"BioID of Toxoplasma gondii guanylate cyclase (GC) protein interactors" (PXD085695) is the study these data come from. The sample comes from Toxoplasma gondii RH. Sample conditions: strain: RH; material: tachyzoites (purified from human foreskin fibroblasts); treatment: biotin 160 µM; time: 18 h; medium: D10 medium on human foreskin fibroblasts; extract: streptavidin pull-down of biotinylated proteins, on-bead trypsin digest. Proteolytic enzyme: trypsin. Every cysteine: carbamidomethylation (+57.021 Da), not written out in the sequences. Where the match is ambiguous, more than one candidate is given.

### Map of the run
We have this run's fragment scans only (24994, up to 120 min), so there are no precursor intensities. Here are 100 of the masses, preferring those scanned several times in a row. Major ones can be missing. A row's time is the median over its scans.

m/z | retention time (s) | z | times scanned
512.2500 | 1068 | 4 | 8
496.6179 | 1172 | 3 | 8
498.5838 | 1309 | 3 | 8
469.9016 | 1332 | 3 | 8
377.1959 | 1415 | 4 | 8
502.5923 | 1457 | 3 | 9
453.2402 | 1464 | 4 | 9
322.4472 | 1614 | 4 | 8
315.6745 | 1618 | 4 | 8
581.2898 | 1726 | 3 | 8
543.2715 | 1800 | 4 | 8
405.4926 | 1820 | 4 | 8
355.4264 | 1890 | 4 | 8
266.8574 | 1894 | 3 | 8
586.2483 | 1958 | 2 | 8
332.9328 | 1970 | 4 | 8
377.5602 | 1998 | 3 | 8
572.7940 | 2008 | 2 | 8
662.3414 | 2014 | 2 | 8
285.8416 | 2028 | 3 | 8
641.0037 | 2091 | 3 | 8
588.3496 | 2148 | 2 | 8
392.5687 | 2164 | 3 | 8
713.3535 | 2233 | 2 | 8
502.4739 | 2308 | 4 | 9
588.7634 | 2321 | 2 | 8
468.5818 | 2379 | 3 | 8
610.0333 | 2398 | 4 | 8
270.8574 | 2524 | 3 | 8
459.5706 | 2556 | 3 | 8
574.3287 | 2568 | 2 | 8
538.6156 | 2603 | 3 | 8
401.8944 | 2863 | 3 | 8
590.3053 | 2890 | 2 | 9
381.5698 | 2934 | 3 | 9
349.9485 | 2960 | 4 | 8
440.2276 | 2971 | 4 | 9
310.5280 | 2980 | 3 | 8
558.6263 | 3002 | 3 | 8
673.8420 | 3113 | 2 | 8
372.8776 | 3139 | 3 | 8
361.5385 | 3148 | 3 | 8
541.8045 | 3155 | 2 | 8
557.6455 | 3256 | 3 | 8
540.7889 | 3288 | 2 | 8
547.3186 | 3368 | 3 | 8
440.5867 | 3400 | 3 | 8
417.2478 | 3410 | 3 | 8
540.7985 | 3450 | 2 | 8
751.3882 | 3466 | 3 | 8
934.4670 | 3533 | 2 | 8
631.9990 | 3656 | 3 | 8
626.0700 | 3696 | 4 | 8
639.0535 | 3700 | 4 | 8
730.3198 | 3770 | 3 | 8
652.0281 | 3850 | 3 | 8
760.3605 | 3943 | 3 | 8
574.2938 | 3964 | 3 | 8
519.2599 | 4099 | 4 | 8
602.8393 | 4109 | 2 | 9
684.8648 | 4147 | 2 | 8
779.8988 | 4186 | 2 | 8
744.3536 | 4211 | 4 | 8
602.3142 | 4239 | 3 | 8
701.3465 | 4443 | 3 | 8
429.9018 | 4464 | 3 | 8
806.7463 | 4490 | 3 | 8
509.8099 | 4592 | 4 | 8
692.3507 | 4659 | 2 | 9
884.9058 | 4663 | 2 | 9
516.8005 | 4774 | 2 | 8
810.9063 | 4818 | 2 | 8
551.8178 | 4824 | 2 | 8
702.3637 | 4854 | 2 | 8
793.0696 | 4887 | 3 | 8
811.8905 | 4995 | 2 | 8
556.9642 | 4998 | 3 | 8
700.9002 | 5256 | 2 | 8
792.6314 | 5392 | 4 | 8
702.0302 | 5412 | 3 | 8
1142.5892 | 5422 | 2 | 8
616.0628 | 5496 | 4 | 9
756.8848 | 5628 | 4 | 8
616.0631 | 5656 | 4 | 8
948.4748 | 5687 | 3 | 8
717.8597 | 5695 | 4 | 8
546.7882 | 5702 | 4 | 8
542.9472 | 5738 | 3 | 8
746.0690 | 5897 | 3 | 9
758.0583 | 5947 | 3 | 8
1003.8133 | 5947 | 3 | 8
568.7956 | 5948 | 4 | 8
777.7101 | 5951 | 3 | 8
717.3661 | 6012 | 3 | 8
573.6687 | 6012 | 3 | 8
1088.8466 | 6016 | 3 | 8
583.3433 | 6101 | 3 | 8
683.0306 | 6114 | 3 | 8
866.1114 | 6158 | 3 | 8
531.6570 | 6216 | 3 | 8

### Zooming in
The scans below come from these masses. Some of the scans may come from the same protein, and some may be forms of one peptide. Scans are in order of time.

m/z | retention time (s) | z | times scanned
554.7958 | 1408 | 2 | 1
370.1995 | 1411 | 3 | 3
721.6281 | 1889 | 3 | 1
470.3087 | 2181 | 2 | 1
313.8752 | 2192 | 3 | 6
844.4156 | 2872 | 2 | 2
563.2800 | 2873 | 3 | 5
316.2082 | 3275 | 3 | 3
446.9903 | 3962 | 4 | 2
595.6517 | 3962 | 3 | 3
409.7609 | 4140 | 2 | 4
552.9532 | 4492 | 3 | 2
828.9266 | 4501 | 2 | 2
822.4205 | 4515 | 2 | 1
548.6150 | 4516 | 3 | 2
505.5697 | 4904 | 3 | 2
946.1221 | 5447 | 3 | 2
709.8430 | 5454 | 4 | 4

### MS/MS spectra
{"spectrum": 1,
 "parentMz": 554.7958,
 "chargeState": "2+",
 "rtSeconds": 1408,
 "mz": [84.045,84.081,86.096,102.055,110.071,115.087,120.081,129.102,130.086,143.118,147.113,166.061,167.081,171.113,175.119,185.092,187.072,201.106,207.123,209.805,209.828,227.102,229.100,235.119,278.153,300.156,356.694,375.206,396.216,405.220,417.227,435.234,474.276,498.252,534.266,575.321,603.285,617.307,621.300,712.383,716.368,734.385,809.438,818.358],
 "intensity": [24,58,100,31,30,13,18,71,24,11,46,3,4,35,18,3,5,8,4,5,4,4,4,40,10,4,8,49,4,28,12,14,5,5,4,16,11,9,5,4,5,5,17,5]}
Best hit: IGEPHTVPMK
Chance of being right: 99%
Source protein: Small ribosomal subunit protein uS5 (BN1205_106930, B9PZF2)
Assignments:
- 84.045: imm(E-18)
- 84.081: imm(K-17)
- 86.096: imm(L/I)
- 102.055: imm(E)
- 110.071: imm(H)
- 129.102: y1-18
- 130.086: y1-17
- 143.118: a2
- 147.113: y1
- 171.113: b2
- 187.072: internal GE
- 201.106: internal PM-28
- 207.123: internal PH-28
- 227.102: internal EP
- 229.100: internal PM
- 235.119: internal PH
- 278.153: y2
- 300.156: b3
- 356.694: y6^2
- 375.206: y3
- 396.216: y7-18^2
- 405.220: y7^2
- 435.234: internal PHTV
- 474.276: y4
- 498.252: y9^2
- 534.266: b5
- 575.321: y5
- 617.307: b6-18
- 712.383: y6
- 716.368: b7-18
- 734.385: b7
- 809.438: y7

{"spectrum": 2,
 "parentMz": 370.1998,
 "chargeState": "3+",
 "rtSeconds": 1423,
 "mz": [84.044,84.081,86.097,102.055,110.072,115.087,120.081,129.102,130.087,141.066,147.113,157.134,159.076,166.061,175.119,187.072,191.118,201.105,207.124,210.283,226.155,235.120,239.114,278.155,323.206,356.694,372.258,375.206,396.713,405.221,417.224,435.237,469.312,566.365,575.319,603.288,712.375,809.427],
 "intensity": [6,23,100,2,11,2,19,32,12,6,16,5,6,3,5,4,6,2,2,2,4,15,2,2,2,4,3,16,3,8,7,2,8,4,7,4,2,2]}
The same neutral mass as scan 1, in a different charge state and at about the same time. Recurring here: scan 1's y1, y2, y3, y5, y6, y6^2, y7 and y7^2.
Best hit: IGEPHTVPMK
Chance of being right: 99%
Source protein: Small ribosomal subunit protein uS5 (BN1205_106930, B9PZF2)
Assignments:
- 84.044: imm(E-18)
- 84.081: imm(K-17)
- 86.097: imm(L/I)
- 102.055: imm(E)
- 110.072: imm(H)
- 129.102: y1-18
- 130.087: y1-17
- 147.113: y1
- 159.076: internal GE-28
- 187.072: internal GE
- 207.124: internal PH-28
- 235.120: internal PH
- 239.114: internal HT
- 278.155: y2
- 356.694: y6^2
- 375.206: y3
- 396.713: y7-17^2
- 405.221: y7^2
- 435.237: internal PHTV
- 575.319: y5
- 712.375: y6
- 809.427: y7

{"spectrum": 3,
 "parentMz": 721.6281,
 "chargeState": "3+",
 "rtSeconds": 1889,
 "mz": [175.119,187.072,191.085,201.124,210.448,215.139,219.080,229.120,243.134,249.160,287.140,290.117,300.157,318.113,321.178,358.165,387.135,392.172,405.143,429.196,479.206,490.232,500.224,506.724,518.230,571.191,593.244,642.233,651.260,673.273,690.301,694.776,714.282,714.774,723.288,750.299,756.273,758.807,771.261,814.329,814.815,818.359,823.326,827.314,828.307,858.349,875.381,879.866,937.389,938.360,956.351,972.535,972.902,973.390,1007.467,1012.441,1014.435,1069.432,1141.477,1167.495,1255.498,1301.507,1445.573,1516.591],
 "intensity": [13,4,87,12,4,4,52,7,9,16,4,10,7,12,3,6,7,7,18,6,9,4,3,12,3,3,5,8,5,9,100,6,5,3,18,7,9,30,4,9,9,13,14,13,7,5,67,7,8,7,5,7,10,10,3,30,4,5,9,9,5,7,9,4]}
Best hit: SMADLEAGSCEHGQPNSGCR
Chance of being right: 99%
Source protein: Metal cation transporter, ZIP family protein (BN1205_072990, B9PKE2)
Assignments:
- 175.119: y1
- 187.072: internal AD
- 191.085: a2
- 201.124: internal DL-28
- 215.139: internal LE-28
- 219.080: b2
- 229.120: internal DL
- 243.134: internal LE
- 290.117: b3
- 300.157: internal ADL
- 318.113: internal MAD
- 387.135: b4-18
- 392.172: y3
- 405.143: b4
- 429.196: internal ADLE
- 479.206: y4
- 490.232: a5
- 500.224: b5-18
- 506.724: y9^2
- 518.230: b5
- 593.244: y5
- 651.260: y11^2
- 690.301: y6
- 694.776: y12^2
- 714.282: y13-18^2
- 714.774: y13-17^2
- 723.288: y13^2
- 750.299: y14-17^2
- 758.807: y14^2
- 814.329: y15-18^2
- 814.815: y15-17^2
- 818.359: y7
- 823.326: y15^2
- 858.349: y8-17
- 875.381: y8
- 879.866: y16^2
- 937.389: y17^2
- 972.902: y18^2
- 1012.441: y9
- 1141.477: y10
- 1301.507: y11
- 1445.573: y13
- 1516.591: y14

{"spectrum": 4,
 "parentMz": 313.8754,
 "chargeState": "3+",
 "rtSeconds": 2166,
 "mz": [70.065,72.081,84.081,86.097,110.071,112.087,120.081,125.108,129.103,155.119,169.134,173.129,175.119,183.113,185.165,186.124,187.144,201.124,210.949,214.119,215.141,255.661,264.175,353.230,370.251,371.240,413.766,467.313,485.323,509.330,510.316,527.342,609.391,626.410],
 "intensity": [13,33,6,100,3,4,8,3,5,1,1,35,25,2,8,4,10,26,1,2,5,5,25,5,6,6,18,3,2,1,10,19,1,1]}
Best hit: LSLVPVRR
Chance of being right: 70%
Close rivals: LSIVPVRR, 30%
The I/L forms fit the peaks equally well.
Source protein: Small ribosomal subunit protein uS5 (BN1205_106930, B9PZF2)
Assignments (first sequence):
- 70.065: imm(P)
- 72.081: imm(V)
- 86.097: imm(L/I)
- 112.087: imm(R-17)
- 173.129: a2
- 175.119: y1
- 183.113: b2-18
- 201.124: b2
- 255.661: y4-17^2
- 264.175: y4^2
- 353.230: internal PVR
- 370.251: y6^2
- 413.766: y7^2
- 509.330: y4-18
- 510.316: y4-17
- 527.342: y4
- 609.391: b6
- 626.410: y5

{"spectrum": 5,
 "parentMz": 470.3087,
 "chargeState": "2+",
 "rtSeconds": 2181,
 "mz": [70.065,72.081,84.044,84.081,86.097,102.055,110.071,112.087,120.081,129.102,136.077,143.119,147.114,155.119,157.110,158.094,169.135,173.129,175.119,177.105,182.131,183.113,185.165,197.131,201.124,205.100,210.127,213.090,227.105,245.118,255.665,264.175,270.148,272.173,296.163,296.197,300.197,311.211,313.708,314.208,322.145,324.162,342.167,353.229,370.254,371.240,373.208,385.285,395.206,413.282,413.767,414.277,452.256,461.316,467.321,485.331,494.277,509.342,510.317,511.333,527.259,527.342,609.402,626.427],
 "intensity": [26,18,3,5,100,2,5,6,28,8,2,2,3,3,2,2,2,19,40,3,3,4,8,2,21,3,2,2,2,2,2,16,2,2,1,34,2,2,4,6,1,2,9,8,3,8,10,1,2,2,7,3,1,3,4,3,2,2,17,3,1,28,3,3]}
Best hit: LSLVPVRR
Chance of being right: 70%
Close rivals: LSIVPVRR, 30%
The I/L forms fit the peaks equally well.
Source protein: Small ribosomal subunit protein uS5 (BN1205_106930, B9PZF2)
Assignments (first sequence):
- 70.065: imm(P)
- 72.081: imm(V)
- 86.097: imm(L/I)
- 112.087: imm(R-17)
- 157.110: y1-18
- 158.094: y1-17
- 169.135: internal VP-28
- 173.129: a2
- 175.119: y1
- 183.113: b2-18
- 197.131: internal VP
- 201.124: b2
- 264.175: y4^2
- 296.197: b3-18
- 313.708: y5^2
- 314.208: b3
- 353.229: internal PVR
- 370.254: y6^2
- 413.767: y7^2
- 510.317: y4-17
- 527.342: y4
- 609.402: b6

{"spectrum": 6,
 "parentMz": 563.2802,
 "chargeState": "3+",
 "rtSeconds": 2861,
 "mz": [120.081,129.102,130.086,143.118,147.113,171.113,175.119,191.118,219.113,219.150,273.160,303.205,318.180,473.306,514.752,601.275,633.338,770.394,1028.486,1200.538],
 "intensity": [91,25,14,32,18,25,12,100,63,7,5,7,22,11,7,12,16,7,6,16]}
Best hit: AFVAVGDSNGHCGLGVK
Chance of being right: 99%
Source protein: Small ribosomal subunit protein uS5 (BN1205_106930, B9PZF2)
Assignments:
- 120.081: imm(F)
- 129.102: y1-18
- 130.086: y1-17
- 143.118: internal VA-28
- 147.113: y1
- 171.113: internal VA
- 191.118: a2
- 219.113: b2
- 303.205: y3
- 318.180: b3
- 473.306: y5
- 514.752: y10^2
- 633.338: y6
- 770.394: y7
- 1028.486: y10
- 1200.538: y12

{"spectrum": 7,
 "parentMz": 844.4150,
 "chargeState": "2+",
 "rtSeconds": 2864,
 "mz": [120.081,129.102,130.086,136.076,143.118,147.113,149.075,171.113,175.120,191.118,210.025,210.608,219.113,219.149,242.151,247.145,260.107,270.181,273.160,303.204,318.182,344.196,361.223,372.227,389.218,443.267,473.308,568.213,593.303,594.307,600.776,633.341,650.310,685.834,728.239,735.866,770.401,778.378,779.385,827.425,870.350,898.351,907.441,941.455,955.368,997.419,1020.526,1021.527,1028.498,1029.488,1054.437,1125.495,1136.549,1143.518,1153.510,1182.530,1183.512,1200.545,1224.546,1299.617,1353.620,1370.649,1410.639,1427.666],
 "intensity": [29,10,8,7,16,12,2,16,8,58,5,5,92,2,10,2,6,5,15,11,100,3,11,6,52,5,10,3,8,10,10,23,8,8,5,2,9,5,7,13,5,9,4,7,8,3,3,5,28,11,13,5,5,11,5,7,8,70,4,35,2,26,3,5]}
The same neutral mass as scan 6, in a different charge state and at about the same time. Recurring here: that scan's b3, y1, y3, y5, y6, y7, y10 and y12.
Best hit: AFVAVGDSNGHCGLGVK
Chance of being right: 99%
Source protein: Small ribosomal subunit protein uS5 (BN1205_106930, B9PZF2)
Assignments:
- 120.081: imm(F)
- 129.102: y1-18
- 130.086: y1-17
- 143.118: internal VA-28
- 147.113: y1
- 171.113: internal VA
- 191.118: a2
- 219.113: b2
- 219.149: internal FV-28
- 247.145: internal FV
- 270.181: internal VAV
- 303.204: y3
- 318.182: b3
- 361.223: a4
- 389.218: b4
- 473.308: y5
- 600.776: y12^2
- 633.341: y6
- 650.310: y13^2
- 685.834: y14^2
- 770.401: y7
- 827.425: y8
- 941.455: y9
- 1028.498: y10
- 1143.518: y11
- 1182.530: y12-18
- 1183.512: y12-17
- 1200.545: y12
- 1299.617: y13
- 1353.620: y14-17
- 1370.649: y14

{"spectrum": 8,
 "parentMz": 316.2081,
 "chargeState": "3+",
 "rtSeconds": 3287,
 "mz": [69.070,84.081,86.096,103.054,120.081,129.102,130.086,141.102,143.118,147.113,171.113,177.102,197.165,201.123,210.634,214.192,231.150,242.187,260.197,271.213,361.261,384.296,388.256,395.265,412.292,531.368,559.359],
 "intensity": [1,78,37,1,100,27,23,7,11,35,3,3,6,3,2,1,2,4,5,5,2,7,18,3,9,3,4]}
Best hit: KILGFAGIK
Chance of being right: 99%
Source protein: Small ribosomal subunit protein uS5 (BN1205_106930, B9PZF2)
Assignments:
- 84.081: imm(K-17)
- 86.096: imm(L/I)
- 120.081: imm(F)
- 129.102: y1-18
- 130.086: y1-17
- 143.118: internal LG-28
- 147.113: y1
- 171.113: internal LG
- 214.192: a2
- 242.187: b2
- 260.197: y2
- 384.296: a4
- 388.256: y4
- 395.265: b4-17
- 412.292: b4
- 531.368: a5
- 559.359: b5

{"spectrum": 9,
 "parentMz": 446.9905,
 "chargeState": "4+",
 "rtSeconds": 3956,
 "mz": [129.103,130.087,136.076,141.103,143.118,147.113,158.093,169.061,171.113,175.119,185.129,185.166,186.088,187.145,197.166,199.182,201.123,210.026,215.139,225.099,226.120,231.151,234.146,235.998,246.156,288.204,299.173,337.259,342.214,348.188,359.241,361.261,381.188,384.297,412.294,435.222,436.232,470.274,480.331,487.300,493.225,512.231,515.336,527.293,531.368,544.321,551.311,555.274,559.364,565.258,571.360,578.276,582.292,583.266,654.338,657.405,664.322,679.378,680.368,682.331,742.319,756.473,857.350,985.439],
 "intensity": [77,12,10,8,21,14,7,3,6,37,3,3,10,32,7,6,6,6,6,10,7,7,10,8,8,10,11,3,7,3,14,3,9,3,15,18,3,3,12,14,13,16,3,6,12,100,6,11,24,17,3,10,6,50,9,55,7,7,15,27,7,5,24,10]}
Compared with scan 8, the neutral mass is about 838.33 Da heavier. The peaks in common include scan 8's b4, b5 and y1.
Best hit: KILGFAGIKDCFSNSK
Chance of being right: 99%
Source protein: Small ribosomal subunit protein uS5 (BN1205_106930, B9PZF2)
Assignments:
- 129.103: y1-18
- 130.087: y1-17
- 147.113: y1
- 234.146: y2
- 337.259: b3-18
- 348.188: y3
- 384.297: a4
- 412.294: b4
- 435.222: y4
- 493.225: y8^2
- 531.368: a5
- 559.364: b5
- 565.258: y5-17
- 578.276: y10^2
- 582.292: y5
- 742.319: y6
- 857.350: y7
- 985.439: y8

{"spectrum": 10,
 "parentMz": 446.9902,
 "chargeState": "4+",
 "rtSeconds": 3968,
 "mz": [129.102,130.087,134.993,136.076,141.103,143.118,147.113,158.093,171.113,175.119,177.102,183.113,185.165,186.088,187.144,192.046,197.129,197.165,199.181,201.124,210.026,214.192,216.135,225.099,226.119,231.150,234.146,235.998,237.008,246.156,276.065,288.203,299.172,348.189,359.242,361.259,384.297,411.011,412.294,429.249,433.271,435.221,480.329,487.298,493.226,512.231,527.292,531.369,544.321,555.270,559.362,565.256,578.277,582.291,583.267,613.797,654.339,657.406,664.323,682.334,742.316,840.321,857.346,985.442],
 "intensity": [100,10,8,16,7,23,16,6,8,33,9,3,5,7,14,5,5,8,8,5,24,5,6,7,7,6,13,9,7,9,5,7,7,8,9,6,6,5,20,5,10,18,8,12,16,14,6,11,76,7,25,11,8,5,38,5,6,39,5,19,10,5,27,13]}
The same precursor as scan 9 and at about the same time. Shared peaks include that scan's y3, y4, y5, y6, y7, y8, y8^2 and y10^2.
Best hit: KILGFAGIKDCFSNSK
Chance of being right: 99%
Source protein: Small ribosomal subunit protein uS5 (BN1205_106930, B9PZF2)
Assignments:
- 129.102: y1-18
- 130.087: y1-17
- 147.113: y1
- 214.192: a2
- 216.135: y2-18
- 234.146: y2
- 348.189: y3
- 384.297: a4
- 412.294: b4
- 435.221: y4
- 493.226: y8^2
- 531.369: a5
- 559.362: b5
- 578.277: y10^2
- 582.291: y5
- 613.797: y11^2
- 742.316: y6
- 840.321: y7-17
- 857.346: y7
- 985.442: y8

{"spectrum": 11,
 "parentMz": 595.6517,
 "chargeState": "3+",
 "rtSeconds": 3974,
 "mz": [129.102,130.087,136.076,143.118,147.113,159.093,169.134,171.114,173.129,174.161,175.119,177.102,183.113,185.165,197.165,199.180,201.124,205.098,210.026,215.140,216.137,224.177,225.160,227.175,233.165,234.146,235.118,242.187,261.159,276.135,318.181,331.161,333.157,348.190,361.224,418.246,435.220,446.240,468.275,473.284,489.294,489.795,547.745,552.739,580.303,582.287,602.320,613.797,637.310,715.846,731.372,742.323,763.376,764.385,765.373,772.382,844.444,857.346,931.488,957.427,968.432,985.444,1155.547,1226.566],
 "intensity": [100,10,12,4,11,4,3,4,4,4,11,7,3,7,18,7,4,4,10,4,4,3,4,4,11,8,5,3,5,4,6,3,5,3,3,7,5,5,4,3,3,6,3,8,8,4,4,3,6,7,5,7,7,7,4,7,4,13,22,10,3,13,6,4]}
Same neutral mass as scan 9, at another charge and at about the same time. The peaks in common include that scan's y1, y2, y3, y4, y5, y6, y7 and y8.
Best hit: KILGFAGIKDCFSNSK
Chance of being right: 99%
Source protein: Small ribosomal subunit protein uS5 (BN1205_106930, B9PZF2)
Assignments:
- 129.102: y1-18
- 130.087: y1-17
- 147.113: y1
- 169.134: b3-18^2
- 216.137: y2-18
- 224.177: b2-18
- 225.160: b2-17
- 234.146: y2
- 242.187: b2
- 276.135: internal GFA
- 318.181: internal LGF
- 331.161: y3-17
- 333.157: internal GFAG
- 348.190: y3
- 435.220: y4
- 582.287: y5
- 613.797: y11^2
- 715.846: y13^2
- 742.323: y6
- 763.376: y14-18^2
- 772.382: y14^2
- 857.346: y7
- 968.432: y8-17
- 985.444: y8
- 1155.547: y10
- 1226.566: y11

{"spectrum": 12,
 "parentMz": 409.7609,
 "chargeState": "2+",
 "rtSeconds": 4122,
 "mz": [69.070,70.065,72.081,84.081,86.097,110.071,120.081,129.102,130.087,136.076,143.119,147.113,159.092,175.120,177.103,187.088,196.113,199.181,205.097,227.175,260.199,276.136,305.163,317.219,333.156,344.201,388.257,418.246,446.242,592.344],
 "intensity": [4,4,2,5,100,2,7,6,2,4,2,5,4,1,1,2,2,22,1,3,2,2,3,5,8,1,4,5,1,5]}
Relative to scan 8, the neutral mass is about 128.10 Da lighter. Recurring here: scan 8's y1, y2 and y4.
Best hit: ILGFAGIK
Chance of being right: 99%
Source protein: Small ribosomal subunit protein uS5 (BN1205_106930, B9PZF2)
Assignments:
- 84.081: imm(K-17)
- 86.097: imm(L/I)
- 120.081: imm(F)
- 129.102: y1-18
- 130.087: y1-17
- 147.113: y1
- 177.103: internal GF-28
- 199.181: a2
- 205.097: internal GF
- 227.175: b2
- 260.199: y2
- 276.136: internal GFA
- 317.219: y3
- 333.156: internal GFAG
- 388.257: y4
- 592.344: y6

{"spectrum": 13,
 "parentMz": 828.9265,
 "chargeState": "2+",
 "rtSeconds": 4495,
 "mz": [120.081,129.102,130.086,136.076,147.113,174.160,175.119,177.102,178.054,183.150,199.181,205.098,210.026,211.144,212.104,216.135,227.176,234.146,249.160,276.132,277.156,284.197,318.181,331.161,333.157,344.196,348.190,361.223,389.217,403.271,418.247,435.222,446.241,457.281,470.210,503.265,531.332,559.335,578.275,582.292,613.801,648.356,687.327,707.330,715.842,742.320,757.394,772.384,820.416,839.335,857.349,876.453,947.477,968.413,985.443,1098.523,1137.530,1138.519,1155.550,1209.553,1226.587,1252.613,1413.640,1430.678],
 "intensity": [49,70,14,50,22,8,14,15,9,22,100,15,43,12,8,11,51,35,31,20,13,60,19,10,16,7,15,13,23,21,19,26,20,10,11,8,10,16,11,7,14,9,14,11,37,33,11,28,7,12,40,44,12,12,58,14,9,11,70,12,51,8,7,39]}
Relative to scan 10, the neutral mass is about 128.09 Da lighter. Shared peaks include scan 10's y3, y4, y5, y6, y7, y8, y10^2 and y11^2. Moved by the same mass: scan 10's b4 to 284.197 (b3 here).
Best hit: ILGFAGIKDCFSNSK
Chance of being right: 99%
Source protein: Small ribosomal subunit protein uS5 (BN1205_106930, B9PZF2)
Assignments:
- 120.081: imm(F)
- 129.102: y1-18
- 130.086: y1-17
- 147.113: y1
- 177.102: internal GF-28
- 199.181: a2
- 205.098: internal GF
- 216.135: y2-18
- 227.176: b2
- 234.146: y2
- 284.197: b3
- 318.181: internal LGF
- 331.161: y3-17
- 333.157: internal GFAG
- 348.190: y3
- 389.217: internal LGFA
- 435.222: y4
- 578.275: y10^2
- 582.292: y5
- 613.801: y11^2
- 687.327: y12^2
- 707.330: y13-17^2
- 715.842: y13^2
- 742.320: y6
- 772.384: y14^2
- 820.416: prec-17^2
- 839.335: y7-18
- 857.349: y7
- 968.413: y8-17
- 985.443: y8
- 1098.523: y9
- 1137.530: y10-18
- 1138.519: y10-17
- 1155.550: y10
- 1209.553: y11-17
- 1226.587: y11
- 1413.640: y13-17
- 1430.678: y13

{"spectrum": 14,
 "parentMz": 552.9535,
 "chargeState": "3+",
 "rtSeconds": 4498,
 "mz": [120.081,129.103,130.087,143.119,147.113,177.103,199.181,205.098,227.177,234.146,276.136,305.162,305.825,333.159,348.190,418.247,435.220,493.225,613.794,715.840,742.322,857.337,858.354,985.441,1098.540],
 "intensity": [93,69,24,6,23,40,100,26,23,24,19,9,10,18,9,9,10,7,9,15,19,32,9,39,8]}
The same neutral mass as scan 13, in a different charge state and at about the same time. Shared peaks include that scan's y3, y4, y6, y7, y8, y9, y11^2 and y13^2.
Best hit: ILGFAGIKDCFSNSK
Chance of being right: 99%
Source protein: Small ribosomal subunit protein uS5 (BN1205_106930, B9PZF2)
Assignments:
- 120.081: imm(F)
- 129.103: y1-18
- 130.087: y1-17
- 147.113: y1
- 177.103: internal GF-28
- 199.181: a2
- 205.098: internal GF
- 227.177: b2
- 234.146: y2
- 276.136: internal GFA
- 333.159: internal GFAG
- 348.190: y3
- 435.220: y4
- 493.225: y8^2
- 613.794: y11^2
- 715.840: y13^2
- 742.322: y6
- 857.337: y7
- 985.441: y8
- 1098.540: y9

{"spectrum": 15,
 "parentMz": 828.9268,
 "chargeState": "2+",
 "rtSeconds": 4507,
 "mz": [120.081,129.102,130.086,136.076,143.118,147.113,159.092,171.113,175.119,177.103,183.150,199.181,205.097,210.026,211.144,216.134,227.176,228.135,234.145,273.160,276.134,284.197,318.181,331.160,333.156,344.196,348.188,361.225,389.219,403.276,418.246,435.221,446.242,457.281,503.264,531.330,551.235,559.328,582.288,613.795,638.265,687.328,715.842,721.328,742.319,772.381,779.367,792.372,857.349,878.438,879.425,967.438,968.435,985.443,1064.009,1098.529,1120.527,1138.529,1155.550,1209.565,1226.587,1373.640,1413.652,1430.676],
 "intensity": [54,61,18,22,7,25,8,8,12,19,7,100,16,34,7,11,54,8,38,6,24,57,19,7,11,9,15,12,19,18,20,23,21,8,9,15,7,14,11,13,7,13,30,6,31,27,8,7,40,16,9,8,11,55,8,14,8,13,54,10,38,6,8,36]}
Same neutral mass as scan 14, in a different charge state and at about the same time. Shared peaks include that scan's y3, y4, y6, y7, y8, y9, y11^2 and y13^2.
Best hit: ILGFAGIKDCFSNSK
Chance of being right: 99%
Source protein: Small ribosomal subunit protein uS5 (BN1205_106930, B9PZF2)
Assignments:
- 120.081: imm(F)
- 129.102: y1-18
- 130.086: y1-17
- 143.118: internal LG-28
- 147.113: y1
- 171.113: internal LG
- 177.103: internal GF-28
- 199.181: a2
- 205.097: internal GF
- 216.134: y2-18
- 227.176: b2
- 234.145: y2
- 276.134: internal GFA
- 284.197: b3
- 318.181: internal LGF
- 331.160: y3-17
- 333.156: internal GFAG
- 348.188: y3
- 389.219: internal LGFA
- 435.221: y4
- 531.330: a6
- 559.328: b6
- 582.288: y5
- 613.795: y11^2
- 687.328: y12^2
- 715.842: y13^2
- 742.319: y6
- 772.381: y14^2
- 857.349: y7
- 967.438: y8-18
- 985.443: y8
- 1098.529: y9
- 1138.529: y10-17
- 1155.550: y10
- 1209.565: y11-17
- 1226.587: y11
- 1413.652: y13-17
- 1430.676: y13

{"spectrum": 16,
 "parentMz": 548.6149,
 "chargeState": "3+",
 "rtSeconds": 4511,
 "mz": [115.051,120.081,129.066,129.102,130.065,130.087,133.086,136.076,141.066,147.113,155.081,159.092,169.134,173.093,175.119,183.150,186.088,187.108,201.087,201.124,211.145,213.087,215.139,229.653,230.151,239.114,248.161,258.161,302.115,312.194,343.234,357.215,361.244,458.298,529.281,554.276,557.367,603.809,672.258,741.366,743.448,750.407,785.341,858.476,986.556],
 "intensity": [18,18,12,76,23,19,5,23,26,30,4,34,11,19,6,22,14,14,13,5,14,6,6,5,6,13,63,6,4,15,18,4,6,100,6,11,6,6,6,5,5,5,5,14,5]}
Best hit: GGAEDDLKDWVPITK
Chance of being right: 99%
Source protein: Small ribosomal subunit protein uS5 (BN1205_106930, B9PZF2)
Assignments:
- 115.051: b2
- 129.066: internal GA
- 129.102: y1-18
- 130.087: y1-17
- 147.113: y1
- 159.092: imm(W)
- 173.093: internal AE-28
- 183.150: internal PI-28
- 186.088: b3
- 201.087: internal AE
- 211.145: internal PI
- 215.139: internal IT
- 229.653: y4^2
- 230.151: y2-18
- 248.161: y2
- 302.115: internal DW
- 312.194: internal PIT
- 343.234: y3-18
- 357.215: internal DLK
- 361.244: y3
- 458.298: y4
- 529.281: internal KDWV
- 557.367: y5
- 743.448: y6
- 858.476: y7

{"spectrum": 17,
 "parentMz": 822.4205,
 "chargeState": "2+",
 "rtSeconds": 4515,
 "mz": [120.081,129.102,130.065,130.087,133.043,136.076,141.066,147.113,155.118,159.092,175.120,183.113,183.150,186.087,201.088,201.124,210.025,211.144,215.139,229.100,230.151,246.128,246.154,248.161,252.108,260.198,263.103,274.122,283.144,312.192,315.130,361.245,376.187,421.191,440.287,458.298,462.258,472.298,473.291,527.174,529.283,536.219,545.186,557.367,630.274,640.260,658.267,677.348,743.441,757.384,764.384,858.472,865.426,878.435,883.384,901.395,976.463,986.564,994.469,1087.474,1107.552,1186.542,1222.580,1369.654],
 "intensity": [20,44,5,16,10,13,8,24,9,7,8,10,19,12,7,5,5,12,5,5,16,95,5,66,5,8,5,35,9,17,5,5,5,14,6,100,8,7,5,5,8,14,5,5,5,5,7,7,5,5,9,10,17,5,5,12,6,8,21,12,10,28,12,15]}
Same neutral mass as scan 16, at another charge and at about the same time. Recurring here: scan 16's b3, y1, y2, y3, y4, y5, y6 and y7.
Best hit: GGAEDDLKDWVPITK
Chance of being right: 99%
Source protein: Small ribosomal subunit protein uS5 (BN1205_106930, B9PZF2)
Assignments:
- 129.102: y1-18
- 130.087: y1-17
- 147.113: y1
- 159.092: imm(W)
- 183.150: internal PI-28
- 186.087: b3
- 201.088: internal AE
- 211.144: internal PI
- 215.139: internal IT
- 230.151: y2-18
- 248.161: y2
- 312.192: internal PIT
- 315.130: b4
- 361.245: y3
- 440.287: y4-18
- 458.298: y4
- 527.174: b6-18
- 545.186: b6
- 557.367: y5
- 630.274: a7
- 640.260: b7-18
- 658.267: b7
- 743.441: y6
- 858.472: y7
- 883.384: b9-18
- 901.395: b9
- 986.564: y8
- 1087.474: b10
- 1186.542: b11
Probable co-eluting peptide: CLFDIETSSQSDLK, charge 2, m/z 821.89; its peaks: y2 260.198, b2 274.122, b3 421.191, y4 462.258, b4 536.219, y6 677.348, y7 764.384, y8 865.426, y9 994.469, y10 1107.552, y11 1222.580, y12 1369.654

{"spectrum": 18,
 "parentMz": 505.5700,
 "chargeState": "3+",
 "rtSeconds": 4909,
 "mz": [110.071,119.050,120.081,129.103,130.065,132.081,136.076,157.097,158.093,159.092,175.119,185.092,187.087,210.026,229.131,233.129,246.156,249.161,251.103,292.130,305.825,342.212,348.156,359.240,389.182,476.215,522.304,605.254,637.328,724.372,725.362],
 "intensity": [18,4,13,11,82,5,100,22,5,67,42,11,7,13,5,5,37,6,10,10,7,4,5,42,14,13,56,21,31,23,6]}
Best hit: SPYQEWSDYLAR
Chance of being right: 99%
Source protein: Small ribosomal subunit protein uS5 (BN1205_106930, B9PZF2)
Assignments:
- 136.076: imm(Y)
- 157.097: a2
- 158.093: y1-17
- 159.092: imm(W)
- 175.119: y1
- 185.092: b2
- 229.131: y2-17
- 246.156: y2
- 292.130: internal YQ
- 342.212: y3-17
- 348.156: b3
- 359.240: y3
- 389.182: internal PYQ
- 476.215: b4
- 522.304: y4
- 605.254: b5
- 637.328: y5

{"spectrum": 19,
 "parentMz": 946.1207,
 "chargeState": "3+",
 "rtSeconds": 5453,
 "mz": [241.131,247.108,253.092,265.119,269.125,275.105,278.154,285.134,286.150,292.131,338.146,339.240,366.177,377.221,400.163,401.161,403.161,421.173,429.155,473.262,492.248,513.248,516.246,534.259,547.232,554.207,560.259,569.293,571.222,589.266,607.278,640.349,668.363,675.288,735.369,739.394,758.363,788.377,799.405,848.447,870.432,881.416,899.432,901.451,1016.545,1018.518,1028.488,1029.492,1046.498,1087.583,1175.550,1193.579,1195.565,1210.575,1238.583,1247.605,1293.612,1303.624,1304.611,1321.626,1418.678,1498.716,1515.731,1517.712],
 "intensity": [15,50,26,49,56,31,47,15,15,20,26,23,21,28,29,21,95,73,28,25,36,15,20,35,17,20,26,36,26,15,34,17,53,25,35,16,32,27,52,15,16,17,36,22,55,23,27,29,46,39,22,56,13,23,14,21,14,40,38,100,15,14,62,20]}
Best hit: EYQIIDHFFQPGNCAAPLKDDVMK
Chance of being right: 99%
Source protein: Small ribosomal subunit protein uS5 (BN1205_106930, B9PZF2)
Assignments:
- 253.092: internal DH
- 265.119: a2
- 269.125: internal PGN
- 275.105: b2-18
- 278.154: y2
- 285.134: internal HF
- 292.131: internal YQ
- 339.240: internal PLK
- 366.177: internal IDH
- 377.221: y3
- 400.163: internal DHF
- 403.161: b3-18
- 421.173: b3
- 429.155: internal PGNC
- 473.262: y8^2
- 492.248: y4
- 513.248: internal IDHF
- 516.246: b4-18
- 534.259: b4
- 547.232: internal DHFF
- 560.259: internal HFFQ
- 569.293: internal PLKDD
- 589.266: y5-18
- 607.278: y5
- 668.363: internal PLKDDV
- 735.369: y6
- 758.363: y14^2
- 848.447: y7
- 881.416: b7-18
- 899.432: b7
- 1016.545: y9
- 1028.488: b8-18
- 1029.492: y18-17^2
- 1046.498: b8
- 1087.583: y10
- 1175.550: b9-18
- 1193.579: b9
- 1247.605: y11
- 1303.624: b10-18
- 1304.611: b10-17
- 1321.626: b10
- 1418.678: b11
- 1498.716: y14-17
- 1515.731: y14

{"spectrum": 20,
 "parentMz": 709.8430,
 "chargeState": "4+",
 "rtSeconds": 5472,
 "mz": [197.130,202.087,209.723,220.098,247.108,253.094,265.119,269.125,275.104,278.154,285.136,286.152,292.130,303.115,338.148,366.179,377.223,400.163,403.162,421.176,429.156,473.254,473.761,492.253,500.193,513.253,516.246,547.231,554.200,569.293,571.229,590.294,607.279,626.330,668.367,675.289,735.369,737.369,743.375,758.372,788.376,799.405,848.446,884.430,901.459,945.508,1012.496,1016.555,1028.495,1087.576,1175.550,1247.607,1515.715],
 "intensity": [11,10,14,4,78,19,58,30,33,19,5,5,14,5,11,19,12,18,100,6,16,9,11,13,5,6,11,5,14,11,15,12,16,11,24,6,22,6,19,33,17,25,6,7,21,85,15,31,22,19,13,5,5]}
Same neutral mass as scan 19, in a different charge state and at about the same time. The peaks in common include scan 19's y6, y7, y8^2, y9, y10, y11, y14 and y14^2.
Best hit: EYQIIDHFFQPGNCAAPLKDDVMK
Chance of being right: 99%
Source protein: Small ribosomal subunit protein uS5 (BN1205_106930, B9PZF2)
Assignments:
- 253.094: internal DH
- 265.119: a2
- 269.125: internal PGN
- 275.104: b2-18
- 278.154: y2
- 285.136: internal HF
- 292.130: internal YQ
- 303.115: internal CAA
- 366.179: internal IDH
- 377.223: y3
- 400.163: internal DHF
- 403.162: b3-18
- 421.176: b3
- 429.156: internal PGNC
- 473.254: y8^2
- 492.253: y4
- 500.193: internal PGNCA
- 516.246: b4-18
- 547.231: internal DHFF
- 569.293: internal PLKDD
- 571.229: internal PGNCAA
- 607.279: y5
- 668.367: internal PLKDDV
- 735.369: y6
- 758.372: y14^2
- 848.446: y7
- 945.508: y8
- 1016.555: y9
- 1028.495: b8-18
- 1087.576: y10
- 1175.550: b9-18
- 1247.607: y11
- 1515.715: y14

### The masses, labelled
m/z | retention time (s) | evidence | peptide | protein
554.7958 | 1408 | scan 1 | IGEPHTVPMK | Small ribosomal subunit protein uS5 (B9PZF2)
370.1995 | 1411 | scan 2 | IGEPHTVPMK | Small ribosomal subunit protein uS5 (B9PZF2)
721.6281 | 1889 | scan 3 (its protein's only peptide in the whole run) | SMADLEAGSCEHGQPNSGCR | Metal cation transporter, ZIP family protein (B9PKE2) (rests on one peptide)
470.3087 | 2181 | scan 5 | LSLVPVRR (I or L uncertain) | Small ribosomal subunit protein uS5 (B9PZF2)
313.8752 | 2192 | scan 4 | LSLVPVRR (I or L uncertain) | Small ribosomal subunit protein uS5 (B9PZF2)
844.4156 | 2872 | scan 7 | AFVAVGDSNGHCGLGVK | Small ribosomal subunit protein uS5 (B9PZF2)
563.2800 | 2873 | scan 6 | AFVAVGDSNGHCGLGVK | Small ribosomal subunit protein uS5 (B9PZF2)
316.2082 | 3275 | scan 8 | KILGFAGIK | Small ribosomal subunit protein uS5 (B9PZF2)
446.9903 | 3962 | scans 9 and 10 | KILGFAGIKDCFSNSK | Small ribosomal subunit protein uS5 (B9PZF2)
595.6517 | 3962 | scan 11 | KILGFAGIKDCFSNSK | Small ribosomal subunit protein uS5 (B9PZF2)
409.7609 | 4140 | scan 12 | ILGFAGIK | Small ribosomal subunit protein uS5 (B9PZF2)
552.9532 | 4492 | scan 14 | ILGFAGIKDCFSNSK | Small ribosomal subunit protein uS5 (B9PZF2)
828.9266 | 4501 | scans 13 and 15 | ILGFAGIKDCFSNSK | Small ribosomal subunit protein uS5 (B9PZF2)
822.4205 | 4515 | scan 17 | GGAEDDLKDWVPITK | Small ribosomal subunit protein uS5 (B9PZF2)
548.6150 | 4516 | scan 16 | GGAEDDLKDWVPITK | Small ribosomal subunit protein uS5 (B9PZF2)
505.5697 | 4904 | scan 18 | SPYQEWSDYLAR | Small ribosomal subunit protein uS5 (B9PZF2)
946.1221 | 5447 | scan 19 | EYQIIDHFFQPGNCAAPLKDDVMK | Small ribosomal subunit protein uS5 (B9PZF2)
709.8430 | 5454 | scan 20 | EYQIIDHFFQPGNCAAPLKDDVMK | Small ribosomal subunit protein uS5 (B9PZF2)

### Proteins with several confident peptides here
- Scans 1, 2, 4, 5, 6, 7, 8, 9, 10, 11, 12, 13, 14, 15, 16, 17, 18, 19 and 20: 10 peptides of Small ribosomal subunit protein uS5 (BN1205_106930, B9PZF2). These scans cover residues 28-42, 67-90, 108-124, 142-149, 156-165, 194-209 and 246-257 of its 269 residues.